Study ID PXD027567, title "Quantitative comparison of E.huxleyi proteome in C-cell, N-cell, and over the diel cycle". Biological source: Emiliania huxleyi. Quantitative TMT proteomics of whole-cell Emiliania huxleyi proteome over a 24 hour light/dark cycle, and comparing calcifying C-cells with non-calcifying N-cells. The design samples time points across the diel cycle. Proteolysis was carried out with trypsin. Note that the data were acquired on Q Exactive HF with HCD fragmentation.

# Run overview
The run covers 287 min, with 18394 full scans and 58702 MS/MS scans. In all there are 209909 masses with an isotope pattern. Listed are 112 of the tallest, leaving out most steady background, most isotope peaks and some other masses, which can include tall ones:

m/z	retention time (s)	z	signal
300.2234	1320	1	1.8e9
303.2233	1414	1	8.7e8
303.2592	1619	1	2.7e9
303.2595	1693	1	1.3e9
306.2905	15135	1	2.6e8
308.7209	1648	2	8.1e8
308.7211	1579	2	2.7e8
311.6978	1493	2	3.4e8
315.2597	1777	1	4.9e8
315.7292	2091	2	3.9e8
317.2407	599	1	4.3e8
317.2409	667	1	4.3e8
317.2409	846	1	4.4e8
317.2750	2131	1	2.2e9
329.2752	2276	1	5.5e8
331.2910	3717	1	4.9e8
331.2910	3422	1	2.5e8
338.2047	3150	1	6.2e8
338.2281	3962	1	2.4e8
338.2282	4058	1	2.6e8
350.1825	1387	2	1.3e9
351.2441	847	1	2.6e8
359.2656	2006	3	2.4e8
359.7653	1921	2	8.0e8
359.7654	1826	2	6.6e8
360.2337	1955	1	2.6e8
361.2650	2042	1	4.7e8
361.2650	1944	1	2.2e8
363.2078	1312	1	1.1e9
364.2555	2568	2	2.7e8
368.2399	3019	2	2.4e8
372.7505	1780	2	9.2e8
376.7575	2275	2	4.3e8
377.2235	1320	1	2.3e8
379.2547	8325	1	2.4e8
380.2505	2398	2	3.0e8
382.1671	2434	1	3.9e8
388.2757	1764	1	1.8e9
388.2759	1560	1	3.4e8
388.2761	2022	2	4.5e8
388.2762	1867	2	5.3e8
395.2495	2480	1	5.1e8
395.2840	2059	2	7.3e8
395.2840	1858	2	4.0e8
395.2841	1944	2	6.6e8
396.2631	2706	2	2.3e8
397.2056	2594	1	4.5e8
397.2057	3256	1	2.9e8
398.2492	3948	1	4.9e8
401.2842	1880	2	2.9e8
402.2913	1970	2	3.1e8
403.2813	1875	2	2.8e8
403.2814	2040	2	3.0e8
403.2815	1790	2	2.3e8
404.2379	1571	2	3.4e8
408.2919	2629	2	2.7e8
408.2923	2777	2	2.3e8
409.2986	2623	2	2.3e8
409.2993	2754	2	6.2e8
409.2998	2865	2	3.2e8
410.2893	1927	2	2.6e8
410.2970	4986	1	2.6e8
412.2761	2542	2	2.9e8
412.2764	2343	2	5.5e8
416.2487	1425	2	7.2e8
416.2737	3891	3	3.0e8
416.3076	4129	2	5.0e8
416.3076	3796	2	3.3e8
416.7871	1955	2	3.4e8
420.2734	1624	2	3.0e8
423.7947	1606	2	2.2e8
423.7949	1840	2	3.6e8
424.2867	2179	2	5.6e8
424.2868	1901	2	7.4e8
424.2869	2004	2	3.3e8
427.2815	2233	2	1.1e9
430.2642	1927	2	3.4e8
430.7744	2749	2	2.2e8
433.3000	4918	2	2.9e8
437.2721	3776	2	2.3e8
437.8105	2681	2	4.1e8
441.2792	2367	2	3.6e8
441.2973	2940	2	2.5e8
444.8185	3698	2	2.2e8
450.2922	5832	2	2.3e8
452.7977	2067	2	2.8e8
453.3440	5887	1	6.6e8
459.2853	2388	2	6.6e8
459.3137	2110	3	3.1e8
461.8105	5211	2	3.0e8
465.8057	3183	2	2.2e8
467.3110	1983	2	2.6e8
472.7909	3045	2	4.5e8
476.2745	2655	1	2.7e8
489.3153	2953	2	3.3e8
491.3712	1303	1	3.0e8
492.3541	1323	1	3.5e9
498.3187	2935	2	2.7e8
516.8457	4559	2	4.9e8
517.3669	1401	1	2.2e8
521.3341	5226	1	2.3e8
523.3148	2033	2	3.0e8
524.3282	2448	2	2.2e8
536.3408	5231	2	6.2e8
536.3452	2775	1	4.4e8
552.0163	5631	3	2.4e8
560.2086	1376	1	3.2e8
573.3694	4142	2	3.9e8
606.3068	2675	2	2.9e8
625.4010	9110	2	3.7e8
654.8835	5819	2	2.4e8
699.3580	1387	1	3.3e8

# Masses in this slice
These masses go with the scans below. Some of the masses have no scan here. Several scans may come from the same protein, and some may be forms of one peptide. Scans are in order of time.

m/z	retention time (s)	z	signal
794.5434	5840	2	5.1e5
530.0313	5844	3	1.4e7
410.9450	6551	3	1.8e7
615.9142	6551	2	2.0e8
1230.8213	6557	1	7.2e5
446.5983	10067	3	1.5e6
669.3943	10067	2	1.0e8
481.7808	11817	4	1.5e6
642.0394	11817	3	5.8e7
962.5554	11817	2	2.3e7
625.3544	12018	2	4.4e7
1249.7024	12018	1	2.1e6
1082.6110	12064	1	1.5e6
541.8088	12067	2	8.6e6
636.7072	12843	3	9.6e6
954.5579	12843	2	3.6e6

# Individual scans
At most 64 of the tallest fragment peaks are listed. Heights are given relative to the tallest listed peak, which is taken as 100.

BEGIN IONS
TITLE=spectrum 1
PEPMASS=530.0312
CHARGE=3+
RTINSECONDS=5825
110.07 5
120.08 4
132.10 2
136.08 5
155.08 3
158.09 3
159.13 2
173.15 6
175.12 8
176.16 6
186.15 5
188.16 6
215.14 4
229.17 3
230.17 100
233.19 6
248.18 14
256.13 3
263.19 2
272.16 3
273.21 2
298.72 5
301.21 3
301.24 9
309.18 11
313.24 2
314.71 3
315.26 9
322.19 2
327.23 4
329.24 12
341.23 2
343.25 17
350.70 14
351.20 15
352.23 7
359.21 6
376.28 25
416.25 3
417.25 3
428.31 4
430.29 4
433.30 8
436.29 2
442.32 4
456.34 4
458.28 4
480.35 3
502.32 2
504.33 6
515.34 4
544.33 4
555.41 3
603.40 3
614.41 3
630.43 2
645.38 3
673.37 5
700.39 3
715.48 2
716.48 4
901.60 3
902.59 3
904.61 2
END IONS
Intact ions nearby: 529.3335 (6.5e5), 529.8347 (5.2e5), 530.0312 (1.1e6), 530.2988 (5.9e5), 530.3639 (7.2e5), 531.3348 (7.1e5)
Matched peaks: whole tag at 230.17, y1 at 376.28, b1 at 329.24, a1 at 301.24, b2 at 428.31, b3 at 515.34, b4 at 614.41, y7^2+ at 630.43
Peptide: (tmt)-VVSVIQK(tmt)K(tmt) (prob. 0.90)
From: Putative EF-1 alpha/Tu like protein (EFG1, R1FPY6)

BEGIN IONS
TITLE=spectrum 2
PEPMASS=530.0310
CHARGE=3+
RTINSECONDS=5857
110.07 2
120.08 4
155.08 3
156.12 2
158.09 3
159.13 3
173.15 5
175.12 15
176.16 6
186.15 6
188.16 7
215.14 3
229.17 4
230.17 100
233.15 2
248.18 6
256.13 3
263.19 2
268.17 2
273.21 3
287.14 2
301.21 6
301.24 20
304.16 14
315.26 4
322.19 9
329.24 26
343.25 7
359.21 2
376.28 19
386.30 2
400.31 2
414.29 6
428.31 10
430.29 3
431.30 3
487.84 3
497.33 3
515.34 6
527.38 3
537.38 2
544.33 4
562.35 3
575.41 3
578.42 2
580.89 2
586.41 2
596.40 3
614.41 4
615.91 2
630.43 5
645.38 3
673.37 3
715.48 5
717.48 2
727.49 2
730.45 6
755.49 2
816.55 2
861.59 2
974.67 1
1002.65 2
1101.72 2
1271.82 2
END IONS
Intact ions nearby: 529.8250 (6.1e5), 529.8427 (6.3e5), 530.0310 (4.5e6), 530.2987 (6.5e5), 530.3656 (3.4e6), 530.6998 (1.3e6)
Same precursor as scan 1. Recurring here: that scan's b1, b2, b3, b4, y1 and y7^2+.
Matched peaks: whole tag at 230.17, b1 at 329.24, a1 at 301.24, y1 at 376.28, b2 at 428.31, b3 at 515.34, y7^2+ at 630.43, b4 at 614.41, b4-H2O at 596.40, b3-H2O at 497.33, y4^2+ at 487.84, y3^2+ at 431.30, a2 at 400.31, b5 at 727.49, y6^2+ at 580.89, y3 at 861.59, a4 at 586.41, y5^2+ at 537.38, y4 at 974.67
Peptide: (tmt)-VVSVIQK(tmt)K(tmt) (prob. 0.99)
From: Putative EF-1 alpha/Tu like protein (EFG1, R1FPY6)

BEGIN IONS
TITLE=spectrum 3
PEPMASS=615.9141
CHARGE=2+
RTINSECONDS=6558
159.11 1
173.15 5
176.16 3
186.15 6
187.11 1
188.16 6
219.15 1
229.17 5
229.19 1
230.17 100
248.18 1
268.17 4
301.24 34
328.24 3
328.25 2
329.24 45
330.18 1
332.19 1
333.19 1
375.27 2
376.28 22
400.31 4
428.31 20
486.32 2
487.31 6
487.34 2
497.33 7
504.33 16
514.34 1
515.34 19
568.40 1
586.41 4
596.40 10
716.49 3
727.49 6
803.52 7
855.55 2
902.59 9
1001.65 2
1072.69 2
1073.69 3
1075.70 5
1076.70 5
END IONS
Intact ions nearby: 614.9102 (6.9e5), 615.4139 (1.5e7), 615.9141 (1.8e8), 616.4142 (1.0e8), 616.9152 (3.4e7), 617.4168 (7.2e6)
Against scan 2, this peptide measures about 357.26 Da lighter. Recurring here: that scan's b1, b2, b3, b5 and y1. Shifted by that mass: scan 2's y3 to 504.33 (y2 here).
Matched peaks: whole tag at 230.17, b1 at 329.24, a1 at 301.24, y1 at 376.28, b2 at 428.31, b3 at 515.34, y2 at 504.33, b4-H2O at 596.40, y6 at 902.59, y5 at 803.52, b3-H2O at 497.33, b5 at 727.49, y2-NH3 at 487.31, a2 at 400.31, y4 at 716.49, y2-H2O at 486.32, b6 at 855.55, a3 at 487.34, internal-VS-CO at 159.11, internal-VS at 187.11
Peptide: (tmt)-VVSVIQK(tmt) (prob. 0.75)
From: Putative EF-1 alpha/Tu like protein (EFG1, R1FPY6), if the peptide is right

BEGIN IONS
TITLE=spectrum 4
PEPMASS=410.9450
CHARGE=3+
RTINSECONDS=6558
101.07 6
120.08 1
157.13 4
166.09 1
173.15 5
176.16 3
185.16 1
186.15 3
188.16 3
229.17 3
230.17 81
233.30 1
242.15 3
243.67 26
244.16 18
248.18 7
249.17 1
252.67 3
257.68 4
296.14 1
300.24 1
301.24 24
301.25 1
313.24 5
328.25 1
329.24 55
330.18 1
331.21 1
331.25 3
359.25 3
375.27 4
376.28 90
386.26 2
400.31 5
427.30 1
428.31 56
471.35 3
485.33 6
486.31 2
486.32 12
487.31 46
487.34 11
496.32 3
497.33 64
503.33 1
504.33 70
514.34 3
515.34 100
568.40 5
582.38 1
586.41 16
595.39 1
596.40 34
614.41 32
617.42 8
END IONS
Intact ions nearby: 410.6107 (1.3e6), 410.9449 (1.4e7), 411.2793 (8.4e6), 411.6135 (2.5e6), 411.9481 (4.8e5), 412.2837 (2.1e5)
Relative to scan 2, the neutral mass is about 357.26 Da lighter. The peaks in common include that scan's b1, b2, b3, b4 and y1. Shifted by that mass, divided by the ion's charge: that scan's y3 to 504.33 (y2 here), y3^2+ to 252.67 (y2^2+ here), y4 to 617.42 (y3 here).
Matched peaks: b3 at 515.34, y1 at 376.28, whole tag at 230.17, y2 at 504.33, b3-H2O at 497.33, b2 at 428.31, b1 at 329.24, y2-NH3 at 487.31, b4-H2O at 596.40, b4 at 614.41, a1 at 301.24, y2-NH3^2+ at 244.16, a4 at 586.41, y2-H2O at 486.32, a3 at 487.34, y3 at 617.42, Q immonium at 101.07, a2 at 400.31, y2^2+ at 252.67, internal-IQ at 242.15, y1-NH3 at 359.25
Peptide: (tmt)-VVSVIQK(tmt) (prob. 0.90)
From: Putative EF-1 alpha/Tu like protein (EFG1, R1FPY6)

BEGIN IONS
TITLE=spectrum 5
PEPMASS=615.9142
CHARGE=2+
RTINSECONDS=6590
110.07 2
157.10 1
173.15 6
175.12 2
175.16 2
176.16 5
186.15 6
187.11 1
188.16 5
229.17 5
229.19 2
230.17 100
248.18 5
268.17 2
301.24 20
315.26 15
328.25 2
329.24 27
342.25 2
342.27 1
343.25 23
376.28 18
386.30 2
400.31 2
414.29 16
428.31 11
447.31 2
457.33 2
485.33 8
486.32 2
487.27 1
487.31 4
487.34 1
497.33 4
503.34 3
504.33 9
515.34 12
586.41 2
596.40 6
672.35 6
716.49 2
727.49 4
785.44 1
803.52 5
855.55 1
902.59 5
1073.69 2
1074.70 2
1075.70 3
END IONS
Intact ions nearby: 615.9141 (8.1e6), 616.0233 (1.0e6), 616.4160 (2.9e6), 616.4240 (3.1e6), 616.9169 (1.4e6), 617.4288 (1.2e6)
The same neutral mass as scan 4, in a different charge state. The peaks in common include that scan's b1, b2, b3, y1 and y2.
Matched peaks: whole tag at 230.17, b1 at 329.24, a1 at 301.24, y1 at 376.28, b3 at 515.34, b2 at 428.31, y2 at 504.33, b4-H2O at 596.40, y5 at 803.52, y6 at 902.59, b3-H2O at 497.33, b5 at 727.49, y2-NH3 at 487.31, a2 at 400.31, y2-H2O at 486.32, y4 at 716.49, b6 at 855.55, a3 at 487.34
Peptide: (tmt)-VVSVIQK(tmt) (prob. 0.70)
From: Putative EF-1 alpha/Tu like protein (EFG1, R1FPY6), if the peptide is right

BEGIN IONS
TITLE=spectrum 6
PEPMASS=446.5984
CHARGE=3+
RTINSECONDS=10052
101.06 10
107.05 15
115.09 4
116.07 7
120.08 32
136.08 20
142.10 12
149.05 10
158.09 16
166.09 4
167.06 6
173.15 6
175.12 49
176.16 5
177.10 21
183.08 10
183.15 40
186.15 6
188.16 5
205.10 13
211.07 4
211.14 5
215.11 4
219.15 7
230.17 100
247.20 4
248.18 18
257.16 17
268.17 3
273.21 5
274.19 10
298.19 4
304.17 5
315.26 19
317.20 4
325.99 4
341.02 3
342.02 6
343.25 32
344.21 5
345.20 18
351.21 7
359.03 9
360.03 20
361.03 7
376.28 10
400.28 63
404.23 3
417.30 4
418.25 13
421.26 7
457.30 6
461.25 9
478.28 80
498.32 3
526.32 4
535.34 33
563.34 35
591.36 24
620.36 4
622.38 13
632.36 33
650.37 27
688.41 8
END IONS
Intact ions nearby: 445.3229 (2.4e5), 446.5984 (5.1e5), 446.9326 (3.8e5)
Matched peaks: whole tag at 230.17, y4 at 478.28, b2 at 400.28, y1 at 175.12, internal-PI-CO at 183.15, b3 at 563.34, b4-H2O at 632.36, a3 at 535.34, b1 at 343.25, F immonium at 120.08, b4 at 650.37, y5 at 591.36, internal-GF-CO at 177.10, Y immonium at 136.08, a1 at 315.26, y2-NH3 at 257.16, y1-NH3 at 158.09, a4 at 622.38, internal-GF at 205.10, y2 at 274.19, y4-NH3 at 461.25, y6 at 688.41, y3 at 421.26, internal-GFV at 304.17, internal-PI at 211.14, y3-NH3 at 404.23, internal-PIG at 268.17
Peptide: (tmt)-LGYSPIGFVR (prob. 0.99)
From: Putative EF-1 alpha/Tu like protein (EFG1, R1FPY6)

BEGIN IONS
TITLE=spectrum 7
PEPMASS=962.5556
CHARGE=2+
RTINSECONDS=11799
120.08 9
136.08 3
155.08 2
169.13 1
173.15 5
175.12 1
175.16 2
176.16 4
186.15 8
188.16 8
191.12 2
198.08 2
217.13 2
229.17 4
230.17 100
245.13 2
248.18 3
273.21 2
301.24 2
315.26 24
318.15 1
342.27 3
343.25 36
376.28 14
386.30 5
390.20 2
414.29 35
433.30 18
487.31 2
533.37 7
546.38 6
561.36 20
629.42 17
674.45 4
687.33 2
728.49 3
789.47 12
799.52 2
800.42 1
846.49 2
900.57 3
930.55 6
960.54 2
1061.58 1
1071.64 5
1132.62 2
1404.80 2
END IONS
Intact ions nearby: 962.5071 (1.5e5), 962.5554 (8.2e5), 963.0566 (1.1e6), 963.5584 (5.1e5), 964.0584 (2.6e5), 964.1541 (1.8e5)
Matched peaks: whole tag at 230.17, b1 at 343.25, b2 at 414.29, a1 at 315.26, b3 at 561.36, y2 at 433.30, y4-CH4SO at 629.42, y1 at 376.28, b5 at 789.47, F immonium at 120.08, a3 at 533.37, y3 at 546.38, prec-CH4SO^2+ at 930.55, y9-CH4SO at 1071.64, a2 at 386.30, b4 at 674.45, y5-CH4SO at 728.49, y7-CH4SO at 900.57, b7 at 960.54, y6-CH4SO at 799.52, b6 at 846.49, b9 at 1132.62, b8 at 1061.58
Peptide: (tmt)-IAFLDGNTAVM(ox)LGK(tmt) (prob. 0.99)
From: Putative EF-1 alpha/Tu like protein (EFG1, R1FPY6)

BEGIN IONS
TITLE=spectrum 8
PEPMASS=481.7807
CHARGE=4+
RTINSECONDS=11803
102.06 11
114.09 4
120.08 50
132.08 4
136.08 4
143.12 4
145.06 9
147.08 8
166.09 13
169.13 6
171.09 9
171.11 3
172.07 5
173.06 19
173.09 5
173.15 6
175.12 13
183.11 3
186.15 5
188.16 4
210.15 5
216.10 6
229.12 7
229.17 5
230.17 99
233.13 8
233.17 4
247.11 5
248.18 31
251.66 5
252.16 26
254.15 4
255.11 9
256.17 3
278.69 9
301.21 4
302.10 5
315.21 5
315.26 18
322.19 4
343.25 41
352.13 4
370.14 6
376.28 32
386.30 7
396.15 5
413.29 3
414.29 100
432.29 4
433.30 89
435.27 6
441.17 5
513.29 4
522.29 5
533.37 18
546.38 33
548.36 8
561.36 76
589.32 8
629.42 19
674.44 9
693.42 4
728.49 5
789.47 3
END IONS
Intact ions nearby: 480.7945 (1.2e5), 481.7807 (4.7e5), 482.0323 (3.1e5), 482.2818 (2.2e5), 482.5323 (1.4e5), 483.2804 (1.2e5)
Same neutral mass as scan 7, in a different charge state and at about the same time. Recurring here: that scan's b1, b2, b3, b4, b5, y1, y2 and y3.
Matched peaks: b2 at 414.29, whole tag at 230.17, y2 at 433.30, b3 at 561.36, F immonium at 120.08, b1 at 343.25, y3 at 546.38, y1 at 376.28, y4-CH4SO at 629.42, internal-DG at 173.06, a3 at 533.37, a1 at 315.26, b4 at 674.44, internal-DG-CO at 145.06, internal-LD at 229.12, a2 at 386.30, internal-NT at 216.10, y5-CH4SO at 728.49, internal-VM(ox) at 247.11, internal-GN at 172.07, internal-TA at 173.09, internal-AV-CO at 143.12, y4 at 693.42, b5 at 789.47, internal-AV at 171.11
Peptide: (tmt)-IAFLDGNTAVM(ox)LGK(tmt) (prob. 0.99)
From: Putative EF-1 alpha/Tu like protein (EFG1, R1FPY6)

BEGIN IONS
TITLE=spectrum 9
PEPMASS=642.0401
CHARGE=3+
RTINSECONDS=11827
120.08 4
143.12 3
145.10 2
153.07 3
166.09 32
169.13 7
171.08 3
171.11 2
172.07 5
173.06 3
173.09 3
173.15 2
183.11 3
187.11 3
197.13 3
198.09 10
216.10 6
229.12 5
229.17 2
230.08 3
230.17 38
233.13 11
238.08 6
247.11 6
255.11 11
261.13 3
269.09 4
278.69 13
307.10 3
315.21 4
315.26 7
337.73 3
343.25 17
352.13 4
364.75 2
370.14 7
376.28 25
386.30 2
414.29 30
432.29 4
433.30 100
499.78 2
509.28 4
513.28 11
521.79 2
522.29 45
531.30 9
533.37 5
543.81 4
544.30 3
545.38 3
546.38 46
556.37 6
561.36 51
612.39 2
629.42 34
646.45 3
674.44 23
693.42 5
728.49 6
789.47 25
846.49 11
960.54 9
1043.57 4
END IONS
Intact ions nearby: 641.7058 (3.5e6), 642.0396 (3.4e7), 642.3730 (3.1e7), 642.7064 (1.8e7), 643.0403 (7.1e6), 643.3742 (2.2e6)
The same neutral mass as scan 7, at another charge and at about the same time. The peaks in common include scan 7's b3, b4, b5, b6, b7, y1, y2 and y3.
Matched peaks: y2 at 433.30, b3 at 561.36, y3 at 546.38, whole tag at 230.17, y4-CH4SO at 629.42, b2 at 414.29, b5 at 789.47, y1 at 376.28, b4 at 674.44, b1 at 343.25, b6 at 846.49, internal-M(ox)L-CO at 233.13, internal-NT-H2O at 198.09, y8-NH3^2+ at 531.30, b7 at 960.54, a1 at 315.26, y5-CH4SO at 728.49, internal-NT at 216.10, internal-VM(ox) at 247.11, a3 at 533.37, y4 at 693.42, internal-LD at 229.12, internal-GN at 172.07, b8-H2O at 1043.57, F immonium at 120.08, internal-DG at 173.06, internal-M(ox)L at 261.13, a4 at 646.45, internal-TA at 173.09, internal-AV-CO at 143.12, internal-TA-CO at 145.10, internal-AV at 171.11, a2 at 386.30
Peptide: (tmt)-IAFLDGNTAVM(ox)LGK(tmt) (prob. 0.99)
From: Putative EF-1 alpha/Tu like protein (EFG1, R1FPY6)

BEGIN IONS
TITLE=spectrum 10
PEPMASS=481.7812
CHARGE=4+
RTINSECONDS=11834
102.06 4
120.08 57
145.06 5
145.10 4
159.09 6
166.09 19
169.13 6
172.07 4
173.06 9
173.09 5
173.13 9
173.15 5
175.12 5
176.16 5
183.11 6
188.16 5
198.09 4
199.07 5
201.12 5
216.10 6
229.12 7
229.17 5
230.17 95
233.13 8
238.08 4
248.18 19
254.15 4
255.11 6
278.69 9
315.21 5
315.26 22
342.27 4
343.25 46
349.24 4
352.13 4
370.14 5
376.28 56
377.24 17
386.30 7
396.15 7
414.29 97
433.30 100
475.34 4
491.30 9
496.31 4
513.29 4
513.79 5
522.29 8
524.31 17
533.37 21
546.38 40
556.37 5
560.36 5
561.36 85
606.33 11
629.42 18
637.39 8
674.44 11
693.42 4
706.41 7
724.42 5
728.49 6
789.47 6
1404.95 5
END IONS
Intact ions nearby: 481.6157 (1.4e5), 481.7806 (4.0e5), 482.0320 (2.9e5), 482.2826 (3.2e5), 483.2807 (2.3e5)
Same neutral mass as scan 7, in a different charge state. Recurring here: scan 7's b1, b2, b3, b4, b5, y1, y2 and y3.
Matched peaks: y2 at 433.30, b2 at 414.29, whole tag at 230.17, b3 at 561.36, F immonium at 120.08, y1 at 376.28, b1 at 343.25, y3 at 546.38, a1 at 315.26, a3 at 533.37, y4-CH4SO at 629.42, b4 at 674.44, internal-DG at 173.06, a2 at 386.30, internal-LD at 229.12, internal-NT at 216.10, y5-CH4SO at 728.49, b5 at 789.47, internal-DG-CO at 145.06, internal-LD-CO at 201.12, internal-TA at 173.09, internal-NT-H2O at 198.09, y4 at 693.42, internal-TA-CO at 145.10, internal-GN at 172.07
Peptide: (tmt)-IAFLDGNTAVM(ox)LGK(tmt) (prob. 0.99)
From: Putative EF-1 alpha/Tu like protein (EFG1, R1FPY6)

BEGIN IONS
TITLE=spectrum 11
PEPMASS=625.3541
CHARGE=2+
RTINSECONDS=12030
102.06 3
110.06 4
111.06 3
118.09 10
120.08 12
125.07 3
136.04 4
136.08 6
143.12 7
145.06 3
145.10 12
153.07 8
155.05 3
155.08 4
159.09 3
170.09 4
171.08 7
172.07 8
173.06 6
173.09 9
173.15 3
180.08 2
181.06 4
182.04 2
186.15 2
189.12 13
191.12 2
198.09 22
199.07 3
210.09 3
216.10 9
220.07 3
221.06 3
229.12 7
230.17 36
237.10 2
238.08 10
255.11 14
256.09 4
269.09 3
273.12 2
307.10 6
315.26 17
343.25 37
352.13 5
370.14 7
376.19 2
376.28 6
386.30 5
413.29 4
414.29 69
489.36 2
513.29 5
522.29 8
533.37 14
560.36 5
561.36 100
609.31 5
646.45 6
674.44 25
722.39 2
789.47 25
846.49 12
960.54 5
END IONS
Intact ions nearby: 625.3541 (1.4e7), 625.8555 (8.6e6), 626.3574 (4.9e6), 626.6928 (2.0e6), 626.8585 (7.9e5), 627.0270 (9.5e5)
Relative to scan 8, this peptide measures about 674.40 Da lighter. The peaks in common include scan 8's b1, b2, b3, b4 and b5.
Matched peaks: b3 at 561.36, b2 at 414.29, b1 at 343.25, whole tag at 230.17, b4 at 674.44, b5 at 789.47, internal-NT-H2O at 198.09, a1 at 315.26, a3 at 533.37, internal-GNT-H2O at 255.11, y2 at 189.12, b6 at 846.49, internal-TA-CO at 145.10, F immonium at 120.08, y1 at 118.09, internal-NT at 216.10, internal-TA at 173.09, internal-GN at 172.07, internal-LD at 229.12, a4 at 646.45, internal-DG at 173.06, b7 at 960.54, a2 at 386.30, internal-TA-H2O at 155.08, internal-DG-CO at 145.06, internal-GNT at 273.12, internal-FLD at 376.19
Peptide: (tmt)-IAFLDGNTAV (prob. 0.99)
From: Putative EF-1 alpha/Tu like protein (EFG1, R1FPY6)

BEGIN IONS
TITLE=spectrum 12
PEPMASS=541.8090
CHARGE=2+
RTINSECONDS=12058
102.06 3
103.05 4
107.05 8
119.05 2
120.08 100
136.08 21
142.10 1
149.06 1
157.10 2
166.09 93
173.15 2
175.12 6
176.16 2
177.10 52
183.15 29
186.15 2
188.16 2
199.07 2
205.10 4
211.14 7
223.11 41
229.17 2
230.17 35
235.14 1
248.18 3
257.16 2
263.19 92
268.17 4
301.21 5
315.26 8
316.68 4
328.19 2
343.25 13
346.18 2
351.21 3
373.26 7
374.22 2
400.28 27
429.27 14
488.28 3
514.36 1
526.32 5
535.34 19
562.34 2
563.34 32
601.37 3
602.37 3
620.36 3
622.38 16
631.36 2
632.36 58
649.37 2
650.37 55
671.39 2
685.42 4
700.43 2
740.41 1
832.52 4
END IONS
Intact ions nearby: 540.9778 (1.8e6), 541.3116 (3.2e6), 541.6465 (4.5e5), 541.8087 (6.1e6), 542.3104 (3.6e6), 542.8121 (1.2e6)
Relative to scan 6, this peptide measures about 255.17 Da lighter. The peaks in common include scan 6's b1, b2, b3 and b4. Moved by the same mass: that scan's y3 to 166.09 (y1 here), y4 to 223.11 (y2 here).
Matched peaks: F immonium at 120.08, y1 at 166.09, b4-H2O at 632.36, b4 at 650.37, y2 at 223.11, whole tag at 230.17, b3 at 563.34, internal-PI-CO at 183.15, b2 at 400.28, Y immonium at 136.08, a3 at 535.34, a4 at 622.38, b1 at 343.25, a1 at 315.26, internal-PI at 211.14, y2-H2O at 205.10, internal-PIG at 268.17
Peptide: (tmt)-LGYSPIGF (prob. 0.99)
From: Putative EF-1 alpha/Tu like protein (EFG1, R1FPY6)

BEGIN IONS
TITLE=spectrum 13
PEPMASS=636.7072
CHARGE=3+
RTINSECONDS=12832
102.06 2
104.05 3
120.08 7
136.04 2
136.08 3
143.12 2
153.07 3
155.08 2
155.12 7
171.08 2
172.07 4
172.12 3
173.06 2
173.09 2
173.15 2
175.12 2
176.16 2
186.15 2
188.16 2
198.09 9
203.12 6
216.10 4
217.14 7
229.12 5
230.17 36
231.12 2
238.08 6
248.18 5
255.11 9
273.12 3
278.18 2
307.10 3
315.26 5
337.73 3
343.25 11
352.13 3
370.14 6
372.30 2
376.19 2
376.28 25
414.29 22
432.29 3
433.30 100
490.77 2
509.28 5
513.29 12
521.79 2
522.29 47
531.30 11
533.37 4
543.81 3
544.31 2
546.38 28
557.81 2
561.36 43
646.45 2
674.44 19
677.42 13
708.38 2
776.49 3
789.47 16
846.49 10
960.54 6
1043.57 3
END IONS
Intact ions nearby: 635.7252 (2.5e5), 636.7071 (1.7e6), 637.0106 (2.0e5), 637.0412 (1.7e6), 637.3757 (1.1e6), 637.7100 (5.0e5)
Compared with scan 8, the neutral mass is about 15.99 Da lighter. Shared peaks include scan 8's b1, b2, b3, b4, b5, y1, y2 and y3. Shifted by that mass: that scan's y4 to 677.42.
Matched peaks: y2 at 433.30, b3 at 561.36, whole tag at 230.17, y3 at 546.38, y1 at 376.28, b2 at 414.29, b4 at 674.44, b5 at 789.47, y4 at 677.42, b1 at 343.25, b6 at 846.49, internal-NT-H2O at 198.09, internal-GNT-H2O at 255.11, F immonium at 120.08, internal-VM-CO at 203.12, b7 at 960.54, a1 at 315.26, internal-LD at 229.12, a3 at 533.37, internal-GN at 172.07, internal-NT at 216.10, y5 at 776.49, M immonium at 104.05, internal-GNT at 273.12, b8-H2O at 1043.57, a4 at 646.45, internal-DG at 173.06, internal-TA-H2O at 155.08, internal-TA at 173.09, internal-FLD at 376.19, internal-VM at 231.12
Peptide: (tmt)-IAFLDGNTAVMLGK(tmt) (prob. 0.99)
From: Putative EF-1 alpha/Tu like protein (EFG1, R1FPY6)

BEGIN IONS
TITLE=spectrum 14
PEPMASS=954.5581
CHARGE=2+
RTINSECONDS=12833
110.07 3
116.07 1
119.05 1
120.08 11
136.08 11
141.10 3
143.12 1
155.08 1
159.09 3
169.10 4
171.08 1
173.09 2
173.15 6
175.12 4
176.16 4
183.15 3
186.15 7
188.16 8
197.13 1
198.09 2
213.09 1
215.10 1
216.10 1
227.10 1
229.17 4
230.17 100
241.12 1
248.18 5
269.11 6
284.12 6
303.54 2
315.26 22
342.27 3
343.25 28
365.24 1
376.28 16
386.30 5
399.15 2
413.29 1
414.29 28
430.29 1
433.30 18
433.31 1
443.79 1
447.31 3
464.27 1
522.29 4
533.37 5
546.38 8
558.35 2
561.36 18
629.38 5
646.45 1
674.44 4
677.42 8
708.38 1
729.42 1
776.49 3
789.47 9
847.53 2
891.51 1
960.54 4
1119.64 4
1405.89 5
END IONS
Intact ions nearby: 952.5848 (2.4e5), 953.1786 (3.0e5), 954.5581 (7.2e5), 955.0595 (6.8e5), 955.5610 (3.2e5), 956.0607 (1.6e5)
The same neutral mass as scan 13, at another charge and at about the same time. The peaks in common include that scan's b4, b5, b7, y1, y2, y3, y4 and y5.
Matched peaks: whole tag at 230.17, b1 at 343.25, b2 at 414.29, a1 at 315.26, y2 at 433.30, b3 at 561.36, y1 at 376.28, F immonium at 120.08, b5 at 789.47, y4 at 677.42, y3 at 546.38, a3 at 533.37, a2 at 386.30, b4 at 674.44, y9 at 1119.64, b7 at 960.54, y5 at 776.49, internal-NT-H2O at 198.09, internal-TA at 173.09, y6 at 847.53, internal-TA-H2O at 155.08, internal-NT at 216.10, a4 at 646.45
Peptide: (tmt)-IAFLDGNTAVMLGK(tmt) (prob. 0.99)
From: Putative EF-1 alpha/Tu like protein (EFG1, R1FPY6)

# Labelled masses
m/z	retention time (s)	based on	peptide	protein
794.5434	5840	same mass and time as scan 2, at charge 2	(tmt)-VVSVIQK(tmt)K(tmt)	EFG1
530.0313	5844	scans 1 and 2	(tmt)-VVSVIQK(tmt)K(tmt)	EFG1
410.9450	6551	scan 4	(tmt)-VVSVIQK(tmt)	EFG1
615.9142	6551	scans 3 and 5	(tmt)-VVSVIQK(tmt) (uncertain)	EFG1, if the peptide is right
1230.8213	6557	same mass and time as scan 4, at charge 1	(tmt)-VVSVIQK(tmt)	EFG1
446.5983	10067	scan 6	(tmt)-LGYSPIGFVR	EFG1
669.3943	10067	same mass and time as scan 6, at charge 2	(tmt)-LGYSPIGFVR	EFG1
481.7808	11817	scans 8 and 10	(tmt)-IAFLDGNTAVM(ox)LGK(tmt)	EFG1
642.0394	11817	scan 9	(tmt)-IAFLDGNTAVM(ox)LGK(tmt)	EFG1
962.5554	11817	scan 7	(tmt)-IAFLDGNTAVM(ox)LGK(tmt)	EFG1
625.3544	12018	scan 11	(tmt)-IAFLDGNTAV	EFG1
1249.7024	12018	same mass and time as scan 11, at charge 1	(tmt)-IAFLDGNTAV	EFG1
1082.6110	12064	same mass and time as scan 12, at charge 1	(tmt)-LGYSPIGF	EFG1
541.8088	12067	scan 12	(tmt)-LGYSPIGF	EFG1
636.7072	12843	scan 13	(tmt)-IAFLDGNTAVMLGK(tmt)	EFG1
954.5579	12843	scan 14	(tmt)-IAFLDGNTAVMLGK(tmt)	EFG1

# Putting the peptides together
- Scans 1, 2, 4, 6, 7, 8, 9, 10, 11, 12, 13 and 14: 6 peptides of Putative EF-1 alpha/Tu like protein (EFG1, R1FPY6). These scans cover residues 376-385 and 445-466 of its 477 residues. Scans 3 and 5 may belong here too.